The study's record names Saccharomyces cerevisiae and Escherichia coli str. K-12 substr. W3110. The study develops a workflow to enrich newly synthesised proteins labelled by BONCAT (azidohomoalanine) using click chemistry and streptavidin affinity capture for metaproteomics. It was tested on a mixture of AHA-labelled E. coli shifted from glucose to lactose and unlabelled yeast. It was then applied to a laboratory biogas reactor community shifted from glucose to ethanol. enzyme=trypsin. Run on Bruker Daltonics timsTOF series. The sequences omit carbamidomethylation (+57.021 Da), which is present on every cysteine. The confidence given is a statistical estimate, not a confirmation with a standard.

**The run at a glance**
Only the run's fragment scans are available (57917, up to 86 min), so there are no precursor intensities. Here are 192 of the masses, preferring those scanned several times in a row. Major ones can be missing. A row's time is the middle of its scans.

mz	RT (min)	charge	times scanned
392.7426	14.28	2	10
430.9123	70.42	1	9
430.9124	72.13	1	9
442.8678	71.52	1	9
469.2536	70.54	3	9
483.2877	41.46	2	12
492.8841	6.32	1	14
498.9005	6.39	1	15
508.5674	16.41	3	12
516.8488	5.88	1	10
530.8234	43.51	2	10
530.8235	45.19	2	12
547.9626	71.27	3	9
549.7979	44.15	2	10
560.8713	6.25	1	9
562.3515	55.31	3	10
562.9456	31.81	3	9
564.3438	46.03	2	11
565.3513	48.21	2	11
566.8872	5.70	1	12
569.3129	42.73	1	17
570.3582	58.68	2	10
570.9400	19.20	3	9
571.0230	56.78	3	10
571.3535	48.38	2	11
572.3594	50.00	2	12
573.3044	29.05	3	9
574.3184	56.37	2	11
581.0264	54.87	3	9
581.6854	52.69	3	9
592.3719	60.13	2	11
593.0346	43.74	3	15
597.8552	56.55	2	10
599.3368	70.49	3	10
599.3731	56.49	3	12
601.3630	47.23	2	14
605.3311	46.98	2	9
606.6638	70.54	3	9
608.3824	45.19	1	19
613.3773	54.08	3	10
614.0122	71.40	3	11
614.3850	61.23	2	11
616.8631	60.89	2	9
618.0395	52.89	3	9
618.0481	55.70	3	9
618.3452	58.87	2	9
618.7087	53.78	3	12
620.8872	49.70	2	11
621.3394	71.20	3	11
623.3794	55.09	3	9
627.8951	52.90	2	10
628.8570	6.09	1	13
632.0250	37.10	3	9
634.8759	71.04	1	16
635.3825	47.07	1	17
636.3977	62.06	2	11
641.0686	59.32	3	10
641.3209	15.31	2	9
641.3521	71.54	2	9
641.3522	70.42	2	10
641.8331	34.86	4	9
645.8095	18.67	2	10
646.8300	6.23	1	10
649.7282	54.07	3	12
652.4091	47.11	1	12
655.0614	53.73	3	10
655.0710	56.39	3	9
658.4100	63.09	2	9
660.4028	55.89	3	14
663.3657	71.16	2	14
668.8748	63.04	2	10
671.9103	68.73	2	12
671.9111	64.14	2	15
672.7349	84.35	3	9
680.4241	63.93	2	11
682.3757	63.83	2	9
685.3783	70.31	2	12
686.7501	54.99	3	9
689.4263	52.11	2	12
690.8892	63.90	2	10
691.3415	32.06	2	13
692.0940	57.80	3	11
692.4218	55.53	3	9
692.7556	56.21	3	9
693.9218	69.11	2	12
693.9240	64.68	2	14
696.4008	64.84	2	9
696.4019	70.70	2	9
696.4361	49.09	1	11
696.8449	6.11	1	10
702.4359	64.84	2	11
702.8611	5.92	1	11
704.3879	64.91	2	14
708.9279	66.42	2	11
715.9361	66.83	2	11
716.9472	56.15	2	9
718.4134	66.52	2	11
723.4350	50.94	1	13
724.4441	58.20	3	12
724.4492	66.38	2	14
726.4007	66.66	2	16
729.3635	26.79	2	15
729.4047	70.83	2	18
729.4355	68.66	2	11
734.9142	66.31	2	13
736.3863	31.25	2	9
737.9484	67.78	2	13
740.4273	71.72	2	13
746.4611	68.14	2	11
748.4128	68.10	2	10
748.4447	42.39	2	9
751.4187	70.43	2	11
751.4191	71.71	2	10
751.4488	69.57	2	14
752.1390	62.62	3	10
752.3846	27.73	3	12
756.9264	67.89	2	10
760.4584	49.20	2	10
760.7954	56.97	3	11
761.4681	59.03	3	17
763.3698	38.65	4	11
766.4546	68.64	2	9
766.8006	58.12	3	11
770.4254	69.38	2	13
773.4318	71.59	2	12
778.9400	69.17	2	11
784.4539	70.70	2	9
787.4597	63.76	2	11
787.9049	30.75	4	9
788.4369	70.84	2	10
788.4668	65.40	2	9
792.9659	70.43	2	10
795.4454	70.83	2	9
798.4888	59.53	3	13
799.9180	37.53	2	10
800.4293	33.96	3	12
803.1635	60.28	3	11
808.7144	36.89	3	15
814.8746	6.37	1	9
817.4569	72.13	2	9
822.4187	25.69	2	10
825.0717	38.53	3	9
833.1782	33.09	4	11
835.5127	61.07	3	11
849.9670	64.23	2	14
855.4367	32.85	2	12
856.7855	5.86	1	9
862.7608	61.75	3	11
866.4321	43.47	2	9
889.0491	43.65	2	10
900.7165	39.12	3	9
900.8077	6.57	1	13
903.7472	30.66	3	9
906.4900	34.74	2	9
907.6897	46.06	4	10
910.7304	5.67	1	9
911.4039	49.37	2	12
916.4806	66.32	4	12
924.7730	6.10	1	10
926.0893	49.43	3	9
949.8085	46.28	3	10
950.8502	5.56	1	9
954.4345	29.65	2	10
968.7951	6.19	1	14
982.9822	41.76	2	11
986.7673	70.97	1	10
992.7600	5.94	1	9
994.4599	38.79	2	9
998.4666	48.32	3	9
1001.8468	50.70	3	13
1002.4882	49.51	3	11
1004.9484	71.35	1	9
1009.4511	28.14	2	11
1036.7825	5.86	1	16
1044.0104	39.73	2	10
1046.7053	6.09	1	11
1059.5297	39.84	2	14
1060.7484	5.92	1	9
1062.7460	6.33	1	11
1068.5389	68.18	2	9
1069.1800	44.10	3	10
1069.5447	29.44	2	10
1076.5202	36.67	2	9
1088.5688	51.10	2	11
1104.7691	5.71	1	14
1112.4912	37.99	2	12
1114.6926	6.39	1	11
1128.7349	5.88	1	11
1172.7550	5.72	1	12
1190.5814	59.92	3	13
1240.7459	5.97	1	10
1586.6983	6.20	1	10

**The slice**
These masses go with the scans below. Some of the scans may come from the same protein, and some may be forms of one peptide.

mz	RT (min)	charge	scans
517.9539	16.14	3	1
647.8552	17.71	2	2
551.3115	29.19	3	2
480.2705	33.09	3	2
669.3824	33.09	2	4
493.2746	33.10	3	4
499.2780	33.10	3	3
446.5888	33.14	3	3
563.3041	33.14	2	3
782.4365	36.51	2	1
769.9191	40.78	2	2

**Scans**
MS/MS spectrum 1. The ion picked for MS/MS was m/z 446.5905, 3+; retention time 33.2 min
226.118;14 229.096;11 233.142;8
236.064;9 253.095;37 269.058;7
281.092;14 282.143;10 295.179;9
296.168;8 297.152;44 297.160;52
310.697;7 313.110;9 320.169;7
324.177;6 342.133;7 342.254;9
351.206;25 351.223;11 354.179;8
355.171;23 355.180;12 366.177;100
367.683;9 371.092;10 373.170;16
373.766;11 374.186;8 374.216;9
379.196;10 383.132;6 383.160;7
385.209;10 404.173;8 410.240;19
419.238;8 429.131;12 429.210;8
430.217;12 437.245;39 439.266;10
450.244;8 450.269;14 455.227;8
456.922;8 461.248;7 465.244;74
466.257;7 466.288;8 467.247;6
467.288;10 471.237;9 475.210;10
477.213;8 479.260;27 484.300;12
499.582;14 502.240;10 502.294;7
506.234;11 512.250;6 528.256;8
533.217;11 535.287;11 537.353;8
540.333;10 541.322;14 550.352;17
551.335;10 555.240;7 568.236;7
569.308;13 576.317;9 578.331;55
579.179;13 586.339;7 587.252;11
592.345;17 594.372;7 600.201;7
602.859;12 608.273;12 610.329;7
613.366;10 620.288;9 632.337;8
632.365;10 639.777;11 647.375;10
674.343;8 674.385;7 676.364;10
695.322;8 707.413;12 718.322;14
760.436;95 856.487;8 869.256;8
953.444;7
Putative peptide: VIDHIPAQIGFK - unlikely
Source protein: Aspartate carbamoyltransferase regulatory chain (pyrI, P0A7F5), if the peptide is right
Labelled peaks:
m/z 760.436: y7
m/z 465.244: b4
m/z 578.331: b5
m/z 351.206: y3
m/z 592.345: y5
m/z 856.487: y8-NH3

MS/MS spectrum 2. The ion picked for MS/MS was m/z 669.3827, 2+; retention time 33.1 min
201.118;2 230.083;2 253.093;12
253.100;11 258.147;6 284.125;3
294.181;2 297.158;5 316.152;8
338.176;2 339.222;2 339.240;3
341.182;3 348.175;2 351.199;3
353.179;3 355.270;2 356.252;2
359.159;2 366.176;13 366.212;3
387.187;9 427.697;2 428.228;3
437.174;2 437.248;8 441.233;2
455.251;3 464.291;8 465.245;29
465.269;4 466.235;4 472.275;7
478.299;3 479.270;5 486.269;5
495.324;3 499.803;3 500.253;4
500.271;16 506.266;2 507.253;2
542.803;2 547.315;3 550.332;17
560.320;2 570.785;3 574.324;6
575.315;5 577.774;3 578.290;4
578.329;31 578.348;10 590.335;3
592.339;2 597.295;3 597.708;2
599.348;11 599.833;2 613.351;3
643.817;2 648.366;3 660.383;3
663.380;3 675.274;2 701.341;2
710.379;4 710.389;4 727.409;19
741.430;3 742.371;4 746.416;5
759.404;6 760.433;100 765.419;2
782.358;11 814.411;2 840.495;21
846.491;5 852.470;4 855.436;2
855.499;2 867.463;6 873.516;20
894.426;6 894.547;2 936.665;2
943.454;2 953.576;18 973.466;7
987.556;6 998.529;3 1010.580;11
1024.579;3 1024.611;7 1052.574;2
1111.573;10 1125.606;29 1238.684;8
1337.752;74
Putative peptide: VIDHIPAQIGFK - confident
Source protein: Aspartate carbamoyltransferase regulatory chain (pyrI, P0A7F5)
Labelled peaks:
m/z 760.433: y7
m/z 1337.752: precursor
m/z 578.329: b5
m/z 465.245: b4
m/z 1125.606: y10
m/z 873.516: y8
m/z 550.332: a5
m/z 366.176: internal IDH
m/z 1010.580: y9
m/z 437.248: a4
m/z 464.291: y4
m/z 1238.684: y11
m/z 987.556: b9
m/z 746.416: b7
m/z 575.315: y5-NH3
m/z 663.380: y6
m/z 660.383: precursor-H2O²⁺
m/z 351.199: y3
m/z 592.339: y5
m/z 294.181: y2
m/z 560.320: b5-H2O

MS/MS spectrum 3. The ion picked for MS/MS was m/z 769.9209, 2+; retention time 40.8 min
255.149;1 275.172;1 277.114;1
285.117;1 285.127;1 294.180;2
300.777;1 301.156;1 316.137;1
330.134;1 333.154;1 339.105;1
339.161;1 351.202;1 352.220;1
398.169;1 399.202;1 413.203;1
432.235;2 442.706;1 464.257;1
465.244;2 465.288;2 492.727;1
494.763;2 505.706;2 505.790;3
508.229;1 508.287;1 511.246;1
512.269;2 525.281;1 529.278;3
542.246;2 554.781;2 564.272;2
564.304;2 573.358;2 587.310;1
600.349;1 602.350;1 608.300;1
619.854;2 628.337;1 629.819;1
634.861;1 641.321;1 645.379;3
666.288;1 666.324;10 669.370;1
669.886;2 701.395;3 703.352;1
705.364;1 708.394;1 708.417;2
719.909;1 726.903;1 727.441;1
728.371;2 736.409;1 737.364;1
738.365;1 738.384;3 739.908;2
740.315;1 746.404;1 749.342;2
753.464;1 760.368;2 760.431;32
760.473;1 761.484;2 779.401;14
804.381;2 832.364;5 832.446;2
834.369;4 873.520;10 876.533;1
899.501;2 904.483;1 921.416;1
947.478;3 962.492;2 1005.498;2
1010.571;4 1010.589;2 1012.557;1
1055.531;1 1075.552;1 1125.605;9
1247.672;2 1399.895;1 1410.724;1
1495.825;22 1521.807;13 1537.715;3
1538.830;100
Compared with scan 2, the neutral mass is about 201.08 Da heavier. The peaks in common include scan 2's y2, y3, y7, y8, y9 and y10. Shifted by that mass: that scan's b4 to 666.324 (b6 here), b5 to 779.401 (b7 here), b7 to 947.478 (b9 here).
Putative peptide: (+43.01)-GTVIDHIPAQIGFK - probable
Source protein: Aspartate carbamoyltransferase regulatory chain (pyrI, P0A7F5)
Labelled peaks:
m/z 1538.830: precursor
m/z 760.431: y7
m/z 779.401: b7
m/z 873.520: y8
m/z 666.324: b6
m/z 1125.605: y10
m/z 1010.571: y9
m/z 505.790: y9²⁺
m/z 947.478: b9
m/z 529.278: b10-H2O²⁺
m/z 619.854: y11²⁺
m/z 294.180: y2
m/z 465.244: b9-H2O²⁺
m/z 1075.552: b10
m/z 719.909: y13²⁺
m/z 669.370: y12²⁺
m/z 301.156: b3
m/z 351.202: y3
m/z 511.246: b5-H2O

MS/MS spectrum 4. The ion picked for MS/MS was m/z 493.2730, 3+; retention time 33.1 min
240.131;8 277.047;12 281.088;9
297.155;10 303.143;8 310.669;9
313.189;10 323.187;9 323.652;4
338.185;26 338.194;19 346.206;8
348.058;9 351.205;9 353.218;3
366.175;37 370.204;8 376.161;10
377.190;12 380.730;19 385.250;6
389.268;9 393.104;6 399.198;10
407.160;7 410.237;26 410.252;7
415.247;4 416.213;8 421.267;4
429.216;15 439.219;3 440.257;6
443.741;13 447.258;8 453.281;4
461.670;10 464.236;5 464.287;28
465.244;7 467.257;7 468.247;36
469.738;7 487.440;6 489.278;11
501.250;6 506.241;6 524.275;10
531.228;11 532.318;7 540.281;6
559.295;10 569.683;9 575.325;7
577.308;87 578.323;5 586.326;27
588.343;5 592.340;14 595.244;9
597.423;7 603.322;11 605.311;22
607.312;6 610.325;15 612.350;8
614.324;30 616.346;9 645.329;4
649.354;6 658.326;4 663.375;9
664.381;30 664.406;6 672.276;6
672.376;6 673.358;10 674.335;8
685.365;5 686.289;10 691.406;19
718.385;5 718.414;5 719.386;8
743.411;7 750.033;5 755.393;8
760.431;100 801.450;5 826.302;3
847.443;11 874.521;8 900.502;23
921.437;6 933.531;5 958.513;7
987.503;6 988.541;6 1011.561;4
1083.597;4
Relative to scan 3, this peptide measures about 61.03 Da lighter. Shared peaks include that scan's y3 and y7. Shifted by that mass: scan 3's b3 to 240.131, b7 to 718.385.
Putative peptide: GT(-18.01)VIDHIPAQIGFK - likely or GTVID(-18.01)HIPAQIGFK - unlikely
Source protein: Aspartate carbamoyltransferase regulatory chain (pyrI, P0A7F5)
Labelled peaks, taking the likeliest candidate:
m/z 760.431: y7
m/z 577.308: a6
m/z 366.175: internal IDH
m/z 468.247: b5
m/z 614.324: internal PAQIGF
m/z 464.287: y4
m/z 410.237: internal IPAQ
m/z 605.311: b6
m/z 592.340: y5
m/z 443.741: b9²⁺
m/z 297.155: internal PAQ
m/z 663.375: y6
m/z 351.205: y3
m/z 240.131: b3
m/z 447.258: y4-NH3
m/z 465.244: internal VIDH
m/z 467.257: internal PAQIG
m/z 575.325: y5-NH3
m/z 743.411: y7-NH3
m/z 718.385: b7
m/z 353.218: b4

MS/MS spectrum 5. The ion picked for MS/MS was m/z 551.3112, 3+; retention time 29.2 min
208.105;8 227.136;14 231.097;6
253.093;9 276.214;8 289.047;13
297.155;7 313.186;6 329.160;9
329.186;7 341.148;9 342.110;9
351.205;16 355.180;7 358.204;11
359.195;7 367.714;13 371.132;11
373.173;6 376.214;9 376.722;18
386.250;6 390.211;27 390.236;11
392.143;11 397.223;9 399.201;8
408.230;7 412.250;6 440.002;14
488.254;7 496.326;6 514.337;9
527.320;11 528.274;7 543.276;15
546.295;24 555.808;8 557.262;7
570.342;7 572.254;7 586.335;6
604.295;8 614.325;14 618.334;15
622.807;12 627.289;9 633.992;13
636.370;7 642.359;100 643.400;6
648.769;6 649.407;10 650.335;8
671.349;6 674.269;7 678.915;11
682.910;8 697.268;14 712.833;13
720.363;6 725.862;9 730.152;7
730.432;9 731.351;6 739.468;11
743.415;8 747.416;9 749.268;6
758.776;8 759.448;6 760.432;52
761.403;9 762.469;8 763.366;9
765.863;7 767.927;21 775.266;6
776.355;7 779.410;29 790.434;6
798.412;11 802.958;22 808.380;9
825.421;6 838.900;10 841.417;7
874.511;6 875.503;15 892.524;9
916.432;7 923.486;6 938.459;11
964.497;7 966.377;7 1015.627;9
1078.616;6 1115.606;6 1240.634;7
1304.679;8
Relative to scan 2, the neutral mass is about 314.16 Da heavier. Recurring here: that scan's y3 and y7. Moved by the same mass: scan 2's b4 to 779.410 (b7 here).
Putative peptide: RGTVIDHIPAQIGFK - probable
Source protein: Aspartate carbamoyltransferase regulatory chain (pyrI, P0A7F5)
Labelled peaks:
m/z 642.359: b6
m/z 760.432: y7
m/z 779.410: b7
m/z 390.211: b7²⁺
m/z 351.205: y3
m/z 614.325: internal PAQIGF
m/z 527.320: b5
m/z 761.403: b7-H2O
m/z 397.223: b4-NH3
m/z 743.415: y7-NH3
m/z 297.155: internal PAQ
m/z 313.186: internal AQI

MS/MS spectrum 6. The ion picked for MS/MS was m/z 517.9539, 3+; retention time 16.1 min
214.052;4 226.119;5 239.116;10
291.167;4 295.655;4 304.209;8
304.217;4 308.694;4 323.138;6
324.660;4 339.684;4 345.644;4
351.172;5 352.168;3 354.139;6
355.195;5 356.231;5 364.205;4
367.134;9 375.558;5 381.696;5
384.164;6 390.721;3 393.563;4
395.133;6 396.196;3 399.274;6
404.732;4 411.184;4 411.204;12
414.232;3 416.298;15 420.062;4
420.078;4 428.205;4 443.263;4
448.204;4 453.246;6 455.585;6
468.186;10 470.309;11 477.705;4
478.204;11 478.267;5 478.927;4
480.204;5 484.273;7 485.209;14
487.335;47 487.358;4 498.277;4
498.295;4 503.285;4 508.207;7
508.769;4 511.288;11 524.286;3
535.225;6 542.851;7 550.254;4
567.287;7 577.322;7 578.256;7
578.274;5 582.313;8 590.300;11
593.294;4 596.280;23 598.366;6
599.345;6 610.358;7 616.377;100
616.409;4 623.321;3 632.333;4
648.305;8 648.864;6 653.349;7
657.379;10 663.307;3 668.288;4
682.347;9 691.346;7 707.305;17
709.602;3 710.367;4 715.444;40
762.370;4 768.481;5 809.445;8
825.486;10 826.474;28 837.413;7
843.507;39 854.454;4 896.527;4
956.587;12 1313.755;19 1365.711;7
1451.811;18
Putative peptide: THDNKLQVEAIKR - confident
Source protein: Aspartate carbamoyltransferase regulatory chain (pyrI, P0A7F5)
Labelled peaks:
m/z 616.377: y5
m/z 487.335: y4
m/z 715.444: y6
m/z 843.507: y7
m/z 826.474: y7-NH3
m/z 596.280: b5
m/z 1313.755: y11
m/z 416.298: y3
m/z 956.587: y8
m/z 470.309: y4-NH3
m/z 657.379: y11²⁺
m/z 825.486: y7-H2O
m/z 468.186: b4
m/z 239.116: b2
m/z 367.134: internal HDN
m/z 837.413: b7
m/z 542.851: y9²⁺
m/z 691.346: b6-H2O
m/z 484.273: y12³⁺
m/z 599.345: y5-NH3
m/z 598.366: y5-H2O
m/z 354.139: b3
m/z 399.274: y3-NH3
m/z 648.864: y11-NH3²⁺
m/z 578.274: b5-H2O
m/z 356.231: internal NKL
m/z 308.694: y5²⁺

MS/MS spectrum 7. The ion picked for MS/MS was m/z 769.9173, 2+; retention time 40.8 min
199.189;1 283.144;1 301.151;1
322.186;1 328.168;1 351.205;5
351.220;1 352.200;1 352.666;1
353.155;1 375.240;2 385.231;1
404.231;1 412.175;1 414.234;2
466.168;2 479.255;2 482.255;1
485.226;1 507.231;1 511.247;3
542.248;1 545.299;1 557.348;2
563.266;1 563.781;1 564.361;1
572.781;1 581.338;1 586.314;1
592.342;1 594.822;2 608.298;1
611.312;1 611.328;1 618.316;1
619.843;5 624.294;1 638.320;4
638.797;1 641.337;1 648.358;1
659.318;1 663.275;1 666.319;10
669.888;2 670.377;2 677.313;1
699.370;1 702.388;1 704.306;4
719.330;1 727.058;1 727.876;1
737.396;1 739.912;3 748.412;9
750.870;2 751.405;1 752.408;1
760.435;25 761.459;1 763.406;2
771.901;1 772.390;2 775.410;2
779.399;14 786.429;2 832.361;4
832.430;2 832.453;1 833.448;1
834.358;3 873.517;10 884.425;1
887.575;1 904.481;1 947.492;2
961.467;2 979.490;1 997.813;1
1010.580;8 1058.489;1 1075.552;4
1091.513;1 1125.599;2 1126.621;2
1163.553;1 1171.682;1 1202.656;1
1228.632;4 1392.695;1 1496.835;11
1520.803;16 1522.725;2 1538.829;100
The same precursor as scan 3 and at about the same time. The peaks in common include that scan's b9, b10, y3, y7, y8, y9, y10 and y11²⁺.
Putative peptide: (+43.01)-GTVIDHIPAQIGFK - probable
Source protein: Aspartate carbamoyltransferase regulatory chain (pyrI, P0A7F5)
Labelled peaks:
m/z 1538.829: precursor
m/z 760.435: y7
m/z 779.399: b7
m/z 873.517: y8
m/z 666.319: b6
m/z 1010.580: y9
m/z 351.205: y3
m/z 619.843: y11²⁺
m/z 1228.632: b12-NH3
m/z 638.320: a6
m/z 1075.552: b10
m/z 511.247: b5-H2O
m/z 594.822: b11²⁺
m/z 414.234: b4
m/z 1125.599: y10
m/z 947.492: b9
m/z 586.314: b11-NH3²⁺
m/z 611.328: y11-NH3²⁺
m/z 751.405: a7
m/z 301.151: b3
m/z 592.342: y5
m/z 283.144: b3-H2O

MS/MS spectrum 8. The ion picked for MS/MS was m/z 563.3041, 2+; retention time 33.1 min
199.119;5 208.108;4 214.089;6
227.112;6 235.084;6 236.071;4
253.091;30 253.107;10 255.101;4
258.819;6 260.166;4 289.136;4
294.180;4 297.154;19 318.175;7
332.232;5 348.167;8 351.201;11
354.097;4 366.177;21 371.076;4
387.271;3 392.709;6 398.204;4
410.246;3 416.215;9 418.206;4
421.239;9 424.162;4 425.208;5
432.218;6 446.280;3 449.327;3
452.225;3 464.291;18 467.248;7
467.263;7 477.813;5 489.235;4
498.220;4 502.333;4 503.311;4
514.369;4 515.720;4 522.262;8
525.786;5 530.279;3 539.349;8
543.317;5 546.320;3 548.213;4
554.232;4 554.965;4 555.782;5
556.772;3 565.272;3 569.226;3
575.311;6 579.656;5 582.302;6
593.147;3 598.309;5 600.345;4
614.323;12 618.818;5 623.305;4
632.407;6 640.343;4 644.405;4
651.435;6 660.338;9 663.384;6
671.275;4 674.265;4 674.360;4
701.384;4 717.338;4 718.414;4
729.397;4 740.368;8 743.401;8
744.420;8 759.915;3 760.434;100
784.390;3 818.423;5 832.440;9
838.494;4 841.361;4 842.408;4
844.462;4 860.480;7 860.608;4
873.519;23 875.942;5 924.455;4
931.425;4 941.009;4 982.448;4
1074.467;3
Relative to scan 2, the neutral mass is about 212.16 Da lighter. The peaks in common include scan 2's y2, y3, y4, y6, y7 and y8. Shifted by that mass: scan 2's b4 to 253.091 (b2 here), b5 to 366.177 (b3 here).
Putative peptide: DHIPAQIGFK - confident
Source protein: Aspartate carbamoyltransferase regulatory chain (pyrI, P0A7F5)
Labelled peaks:
m/z 760.434: y7
m/z 253.091: b2
m/z 873.519: y8
m/z 366.177: b3
m/z 297.154: internal PAQ
m/z 464.291: y4
m/z 351.201: y3
m/z 832.440: b8
m/z 348.167: b3-H2O
m/z 743.401: y7-NH3
m/z 467.263: internal PAQIG
m/z 575.311: y5-NH3
m/z 235.084: b2-H2O
m/z 663.384: y6
m/z 294.180: y2

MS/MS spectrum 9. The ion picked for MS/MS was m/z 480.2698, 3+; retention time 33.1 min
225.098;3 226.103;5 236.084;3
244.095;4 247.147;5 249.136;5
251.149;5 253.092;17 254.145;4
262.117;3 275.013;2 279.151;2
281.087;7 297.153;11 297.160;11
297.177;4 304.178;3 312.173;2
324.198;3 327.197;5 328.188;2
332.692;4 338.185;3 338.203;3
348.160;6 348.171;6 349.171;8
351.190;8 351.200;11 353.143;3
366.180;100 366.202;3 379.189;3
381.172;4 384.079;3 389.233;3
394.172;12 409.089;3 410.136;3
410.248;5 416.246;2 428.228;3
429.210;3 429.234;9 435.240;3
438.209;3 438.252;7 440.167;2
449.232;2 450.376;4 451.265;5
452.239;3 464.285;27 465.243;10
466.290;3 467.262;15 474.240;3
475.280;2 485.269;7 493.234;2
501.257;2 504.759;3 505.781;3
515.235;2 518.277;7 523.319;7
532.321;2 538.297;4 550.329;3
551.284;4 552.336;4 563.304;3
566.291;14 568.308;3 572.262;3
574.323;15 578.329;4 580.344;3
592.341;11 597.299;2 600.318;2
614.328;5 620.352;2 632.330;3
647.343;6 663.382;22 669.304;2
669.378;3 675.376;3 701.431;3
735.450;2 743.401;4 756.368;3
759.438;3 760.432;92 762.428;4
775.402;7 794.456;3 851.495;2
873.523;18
Relative to scan 2, this peptide measures about 101.04 Da heavier. Shared peaks include that scan's y3, y4, y5, y6, y7 and y8. Shifted by that mass: that scan's b4 to 566.291 (b5 here).
Putative peptide: TVIDHIPAQIGFK - confident
Source protein: Aspartate carbamoyltransferase regulatory chain (pyrI, P0A7F5)
Labelled peaks:
m/z 760.432: y7
m/z 464.285: y4
m/z 663.382: y6
m/z 873.523: y8
m/z 467.262: internal PAQIG
m/z 566.291: b5
m/z 592.341: y5
m/z 297.153: internal PAQ
m/z 351.200: y3
m/z 465.243: internal VIDH
m/z 429.234: b4
m/z 614.328: internal PAQIGF
m/z 743.401: y7-NH3
m/z 538.297: a5
m/z 563.304: y10²⁺
m/z 669.378: y12²⁺
m/z 328.188: internal VID

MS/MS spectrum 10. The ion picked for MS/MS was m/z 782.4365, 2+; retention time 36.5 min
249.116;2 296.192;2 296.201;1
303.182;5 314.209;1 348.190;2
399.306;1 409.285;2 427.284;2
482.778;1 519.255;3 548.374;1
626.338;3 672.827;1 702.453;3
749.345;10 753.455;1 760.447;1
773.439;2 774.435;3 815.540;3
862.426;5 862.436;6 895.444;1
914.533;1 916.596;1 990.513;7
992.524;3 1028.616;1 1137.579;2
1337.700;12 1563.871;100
Putative peptide: LLSLFKLTETDQR - confident
Source protein: Aspartate carbamoyltransferase regulatory chain (pyrI, P0A7F5)
Labelled peaks:
m/z 1563.871: precursor
m/z 1337.700: y11
m/z 749.345: y6
m/z 990.513: y8
m/z 303.182: y2
m/z 862.426: y7
m/z 519.255: y4
m/z 702.453: b6
m/z 815.540: b7
m/z 348.190: internal SLF
m/z 1137.579: y9
m/z 773.439: precursor-H2O²⁺
m/z 427.284: b4
m/z 409.285: b4-H2O
m/z 314.209: b3
m/z 1028.616: b9-NH3
m/z 916.596: b8
m/z 296.201: b3-H2O

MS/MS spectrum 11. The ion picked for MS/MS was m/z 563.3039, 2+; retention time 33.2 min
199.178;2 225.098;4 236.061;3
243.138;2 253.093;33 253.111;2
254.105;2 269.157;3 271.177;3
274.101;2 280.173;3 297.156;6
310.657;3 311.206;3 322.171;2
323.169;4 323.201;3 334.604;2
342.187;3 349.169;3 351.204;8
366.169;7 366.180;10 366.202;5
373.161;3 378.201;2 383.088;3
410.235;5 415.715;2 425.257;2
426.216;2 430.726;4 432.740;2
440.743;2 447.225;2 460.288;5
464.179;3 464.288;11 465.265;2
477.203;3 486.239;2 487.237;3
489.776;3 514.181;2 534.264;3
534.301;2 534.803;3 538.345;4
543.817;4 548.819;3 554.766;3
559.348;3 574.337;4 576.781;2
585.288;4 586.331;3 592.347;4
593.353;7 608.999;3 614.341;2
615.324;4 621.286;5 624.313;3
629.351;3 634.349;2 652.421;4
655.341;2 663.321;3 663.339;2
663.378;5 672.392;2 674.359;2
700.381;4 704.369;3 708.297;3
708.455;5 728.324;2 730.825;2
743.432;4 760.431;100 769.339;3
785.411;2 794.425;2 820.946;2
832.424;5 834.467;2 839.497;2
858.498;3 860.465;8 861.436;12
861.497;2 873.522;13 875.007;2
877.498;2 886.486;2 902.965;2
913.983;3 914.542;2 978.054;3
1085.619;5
The same precursor as scan 8 and at about the same time. Shared peaks include scan 8's b2, b3, b8, y3, y4, y6, y7 and y8.
Putative peptide: DHIPAQIGFK - confident
Source protein: Aspartate carbamoyltransferase regulatory chain (pyrI, P0A7F5)
Labelled peaks:
m/z 760.431: y7
m/z 253.093: b2
m/z 873.522: y8
m/z 464.288: y4
m/z 366.180: b3
m/z 351.204: y3
m/z 297.156: internal PAQ
m/z 832.424: b8
m/z 663.378: y6
m/z 592.347: y5
m/z 225.098: a2
m/z 534.264: b5

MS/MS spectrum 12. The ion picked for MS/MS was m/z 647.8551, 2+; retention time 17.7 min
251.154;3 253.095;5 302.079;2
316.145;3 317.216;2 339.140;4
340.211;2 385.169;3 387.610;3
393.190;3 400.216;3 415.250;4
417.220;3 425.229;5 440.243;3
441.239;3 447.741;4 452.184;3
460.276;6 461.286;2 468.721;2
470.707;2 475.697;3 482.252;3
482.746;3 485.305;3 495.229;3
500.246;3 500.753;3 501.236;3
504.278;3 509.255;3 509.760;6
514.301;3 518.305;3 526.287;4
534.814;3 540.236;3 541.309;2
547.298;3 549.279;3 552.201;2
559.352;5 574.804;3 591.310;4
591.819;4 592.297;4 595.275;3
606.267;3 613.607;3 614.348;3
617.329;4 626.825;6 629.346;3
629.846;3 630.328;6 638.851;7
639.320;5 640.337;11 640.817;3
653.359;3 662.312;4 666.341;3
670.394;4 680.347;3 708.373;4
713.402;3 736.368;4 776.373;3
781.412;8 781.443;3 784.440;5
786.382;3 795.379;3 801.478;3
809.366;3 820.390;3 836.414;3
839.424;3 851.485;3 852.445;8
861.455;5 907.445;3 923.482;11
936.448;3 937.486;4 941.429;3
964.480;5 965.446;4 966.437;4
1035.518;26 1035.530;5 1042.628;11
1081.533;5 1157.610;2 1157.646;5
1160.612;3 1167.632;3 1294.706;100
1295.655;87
Putative peptide: HDNKLQVEAIK - confident
Source protein: Aspartate carbamoyltransferase regulatory chain (pyrI, P0A7F5)
Labelled peaks:
m/z 1294.706: precursor
m/z 1035.518: b9
m/z 1042.628: y9
m/z 638.851: precursor-H2O²⁺
m/z 460.276: y4
m/z 1157.646: y10
m/z 964.480: b8
m/z 253.095: b2
m/z 559.352: y5
m/z 736.368: b6
m/z 708.373: a6
m/z 339.140: a3
m/z 495.229: b4
m/z 574.804: b10²⁺
m/z 482.746: b8²⁺
m/z 509.255: b9-H2O²⁺

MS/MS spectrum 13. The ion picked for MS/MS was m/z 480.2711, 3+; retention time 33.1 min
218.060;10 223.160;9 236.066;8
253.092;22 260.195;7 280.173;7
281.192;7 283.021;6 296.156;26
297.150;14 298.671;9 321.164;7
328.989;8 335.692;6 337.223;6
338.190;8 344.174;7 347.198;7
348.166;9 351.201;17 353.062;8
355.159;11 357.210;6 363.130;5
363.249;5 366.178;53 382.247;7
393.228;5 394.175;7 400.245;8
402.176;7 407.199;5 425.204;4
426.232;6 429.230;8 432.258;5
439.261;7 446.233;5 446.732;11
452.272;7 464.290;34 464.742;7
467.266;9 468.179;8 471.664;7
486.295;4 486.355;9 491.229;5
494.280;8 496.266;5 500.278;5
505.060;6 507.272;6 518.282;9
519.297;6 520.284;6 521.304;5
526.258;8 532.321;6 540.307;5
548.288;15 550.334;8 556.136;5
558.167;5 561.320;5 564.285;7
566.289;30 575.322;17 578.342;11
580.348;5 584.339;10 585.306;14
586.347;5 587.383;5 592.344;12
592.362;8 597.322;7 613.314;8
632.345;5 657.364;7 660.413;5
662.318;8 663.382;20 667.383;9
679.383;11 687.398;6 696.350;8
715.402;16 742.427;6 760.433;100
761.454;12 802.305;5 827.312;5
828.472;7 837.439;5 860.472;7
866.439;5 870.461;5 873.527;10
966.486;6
The same precursor as scan 9 and at about the same time. Shared peaks include scan 9's b4, b5, y3, y4, y5, y6, y7 and y8.
Putative peptide: TVIDHIPAQIGFK - confident
Source protein: Aspartate carbamoyltransferase regulatory chain (pyrI, P0A7F5)
Labelled peaks:
m/z 760.433: y7
m/z 366.178: internal IDH
m/z 464.290: y4
m/z 566.289: b5
m/z 663.382: y6
m/z 351.201: y3
m/z 575.322: y5-NH3
m/z 548.288: b5-H2O
m/z 592.344: y5
m/z 679.383: b6
m/z 873.527: y8
m/z 429.230: b4

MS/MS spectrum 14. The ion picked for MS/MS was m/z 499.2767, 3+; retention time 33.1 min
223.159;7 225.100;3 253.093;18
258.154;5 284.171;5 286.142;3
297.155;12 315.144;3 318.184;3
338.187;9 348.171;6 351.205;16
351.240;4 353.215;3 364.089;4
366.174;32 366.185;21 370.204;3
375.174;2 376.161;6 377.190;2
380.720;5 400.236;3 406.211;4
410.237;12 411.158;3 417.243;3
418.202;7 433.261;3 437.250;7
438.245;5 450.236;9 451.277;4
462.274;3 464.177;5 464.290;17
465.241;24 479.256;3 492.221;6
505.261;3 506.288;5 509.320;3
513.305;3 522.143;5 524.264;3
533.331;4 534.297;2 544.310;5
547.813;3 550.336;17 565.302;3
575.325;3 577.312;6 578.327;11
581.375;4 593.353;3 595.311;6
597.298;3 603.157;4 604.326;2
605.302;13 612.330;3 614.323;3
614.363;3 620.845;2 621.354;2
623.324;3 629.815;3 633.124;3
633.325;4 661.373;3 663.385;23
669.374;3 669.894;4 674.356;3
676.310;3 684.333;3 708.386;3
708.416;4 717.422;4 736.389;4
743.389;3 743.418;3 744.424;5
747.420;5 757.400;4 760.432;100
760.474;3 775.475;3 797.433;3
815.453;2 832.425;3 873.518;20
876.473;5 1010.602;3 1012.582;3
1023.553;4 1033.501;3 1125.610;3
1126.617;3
Compared with scan 7, the neutral mass is about 43.01 Da lighter. Recurring here: scan 7's y3, y7, y8 and y10. Moved by the same mass: that scan's b7 to 736.389.
Putative peptide: GTVIDHIPAQIGFK - confident
Source protein: Aspartate carbamoyltransferase regulatory chain (pyrI, P0A7F5)
Labelled peaks:
m/z 760.432: y7
m/z 663.385: y6
m/z 873.518: y8
m/z 464.290: y4
m/z 351.205: y3
m/z 605.302: b6-H2O
m/z 410.237: internal IPAQ
m/z 297.155: internal PAQ
m/z 380.720: y7²⁺
m/z 736.389: b7
m/z 669.374: y12²⁺
m/z 743.418: y7-NH3
m/z 318.184: internal IGF
m/z 353.215: b4-H2O
m/z 575.325: y5-NH3
m/z 1126.617: y10 isotope
m/z 623.324: b6
m/z 1125.610: y10
m/z 815.453: b8-H2O

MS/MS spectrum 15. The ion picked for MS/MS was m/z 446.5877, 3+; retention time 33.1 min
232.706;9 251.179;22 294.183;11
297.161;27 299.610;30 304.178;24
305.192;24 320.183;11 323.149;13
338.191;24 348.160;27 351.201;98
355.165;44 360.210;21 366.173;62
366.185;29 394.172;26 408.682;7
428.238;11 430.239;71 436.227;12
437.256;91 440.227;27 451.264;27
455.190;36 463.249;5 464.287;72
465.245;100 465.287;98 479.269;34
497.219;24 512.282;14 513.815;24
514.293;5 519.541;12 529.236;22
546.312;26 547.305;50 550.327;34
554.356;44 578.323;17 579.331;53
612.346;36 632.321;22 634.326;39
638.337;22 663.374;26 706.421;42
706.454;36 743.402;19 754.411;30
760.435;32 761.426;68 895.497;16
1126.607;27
The same neutral mass as scan 2, in a different charge state and at about the same time. Shared peaks include that scan's b4, b5, y2, y3, y4, y6 and y7.
Putative peptide: VIDHIPAQIGFK - confident
Source protein: Aspartate carbamoyltransferase regulatory chain (pyrI, P0A7F5)
Labelled peaks:
m/z 465.245: b4
m/z 351.201: y3
m/z 437.256: y8²⁺
m/z 464.287: y4
m/z 366.173: internal IDH
m/z 760.435: y7
m/z 663.374: y6
m/z 338.191: b6²⁺
m/z 743.402: y7-NH3
m/z 578.323: b5
m/z 294.183: y2

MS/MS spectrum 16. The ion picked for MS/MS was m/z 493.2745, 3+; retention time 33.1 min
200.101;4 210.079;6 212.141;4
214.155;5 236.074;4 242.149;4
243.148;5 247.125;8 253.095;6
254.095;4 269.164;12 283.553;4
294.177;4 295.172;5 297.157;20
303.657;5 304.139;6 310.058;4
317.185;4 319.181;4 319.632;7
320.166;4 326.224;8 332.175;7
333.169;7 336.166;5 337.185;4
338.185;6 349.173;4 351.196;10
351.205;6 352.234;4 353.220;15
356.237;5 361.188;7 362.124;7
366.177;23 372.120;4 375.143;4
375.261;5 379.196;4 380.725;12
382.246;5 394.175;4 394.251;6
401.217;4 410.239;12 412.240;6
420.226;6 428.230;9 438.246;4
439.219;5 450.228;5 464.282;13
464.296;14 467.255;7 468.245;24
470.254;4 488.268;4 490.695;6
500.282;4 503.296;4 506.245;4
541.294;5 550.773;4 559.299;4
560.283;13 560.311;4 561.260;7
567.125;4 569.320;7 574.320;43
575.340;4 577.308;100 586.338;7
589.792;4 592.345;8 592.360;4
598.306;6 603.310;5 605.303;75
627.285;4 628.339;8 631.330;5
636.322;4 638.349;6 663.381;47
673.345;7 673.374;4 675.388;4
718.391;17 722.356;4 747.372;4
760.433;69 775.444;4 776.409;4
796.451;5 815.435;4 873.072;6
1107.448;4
Against scan 14, this peptide measures about 18.01 Da lighter. The peaks in common include scan 14's y3, y4, y6, y7 and y7²⁺. Moved by the same mass: that scan's b6 to 605.303, b7 to 718.391.
Putative peptide: GT(-18.01)VIDHIPAQIGFK - likely or GTVID(-18.01)HIPAQIGFK - unlikely
Source protein: Aspartate carbamoyltransferase regulatory chain (pyrI, P0A7F5)
Labelled peaks, taking the likeliest candidate:
m/z 577.308: a6
m/z 605.303: b6
m/z 760.433: y7
m/z 663.381: y6
m/z 468.245: b5
m/z 366.177: internal IDH
m/z 297.157: internal PAQ
m/z 718.391: b7
m/z 353.220: b4
m/z 464.282: y4
m/z 380.725: y7²⁺
m/z 410.239: internal IPAQ
m/z 592.345: y5
m/z 351.205: y3
m/z 450.228: b5-H2O
m/z 212.141: a3
m/z 294.177: y2
m/z 815.435: b8

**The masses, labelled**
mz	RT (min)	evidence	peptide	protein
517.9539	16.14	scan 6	THDNKLQVEAIKR	pyrI
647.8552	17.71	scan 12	HDNKLQVEAIK	pyrI
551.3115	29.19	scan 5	RGTVIDHIPAQIGFK	pyrI
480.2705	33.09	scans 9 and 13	TVIDHIPAQIGFK	pyrI
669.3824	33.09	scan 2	VIDHIPAQIGFK	pyrI
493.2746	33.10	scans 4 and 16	GT(-18.01)VIDHIPAQIGFK (site uncertain)	pyrI
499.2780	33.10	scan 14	GTVIDHIPAQIGFK	pyrI
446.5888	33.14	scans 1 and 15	VIDHIPAQIGFK	pyrI
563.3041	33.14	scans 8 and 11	DHIPAQIGFK	pyrI
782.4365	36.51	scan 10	LLSLFKLTETDQR	pyrI
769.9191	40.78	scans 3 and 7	(+43.01)-GTVIDHIPAQIGFK	pyrI

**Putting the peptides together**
- Scans 2, 3, 4, 5, 6, 7, 8, 9, 10, 11, 12, 13, 14, 15 and 16: 8 peptides of Aspartate carbamoyltransferase regulatory chain (pyrI, P0A7F5). These scans cover residues 2-41 of its 153 residues. Scan 1 may belong here too.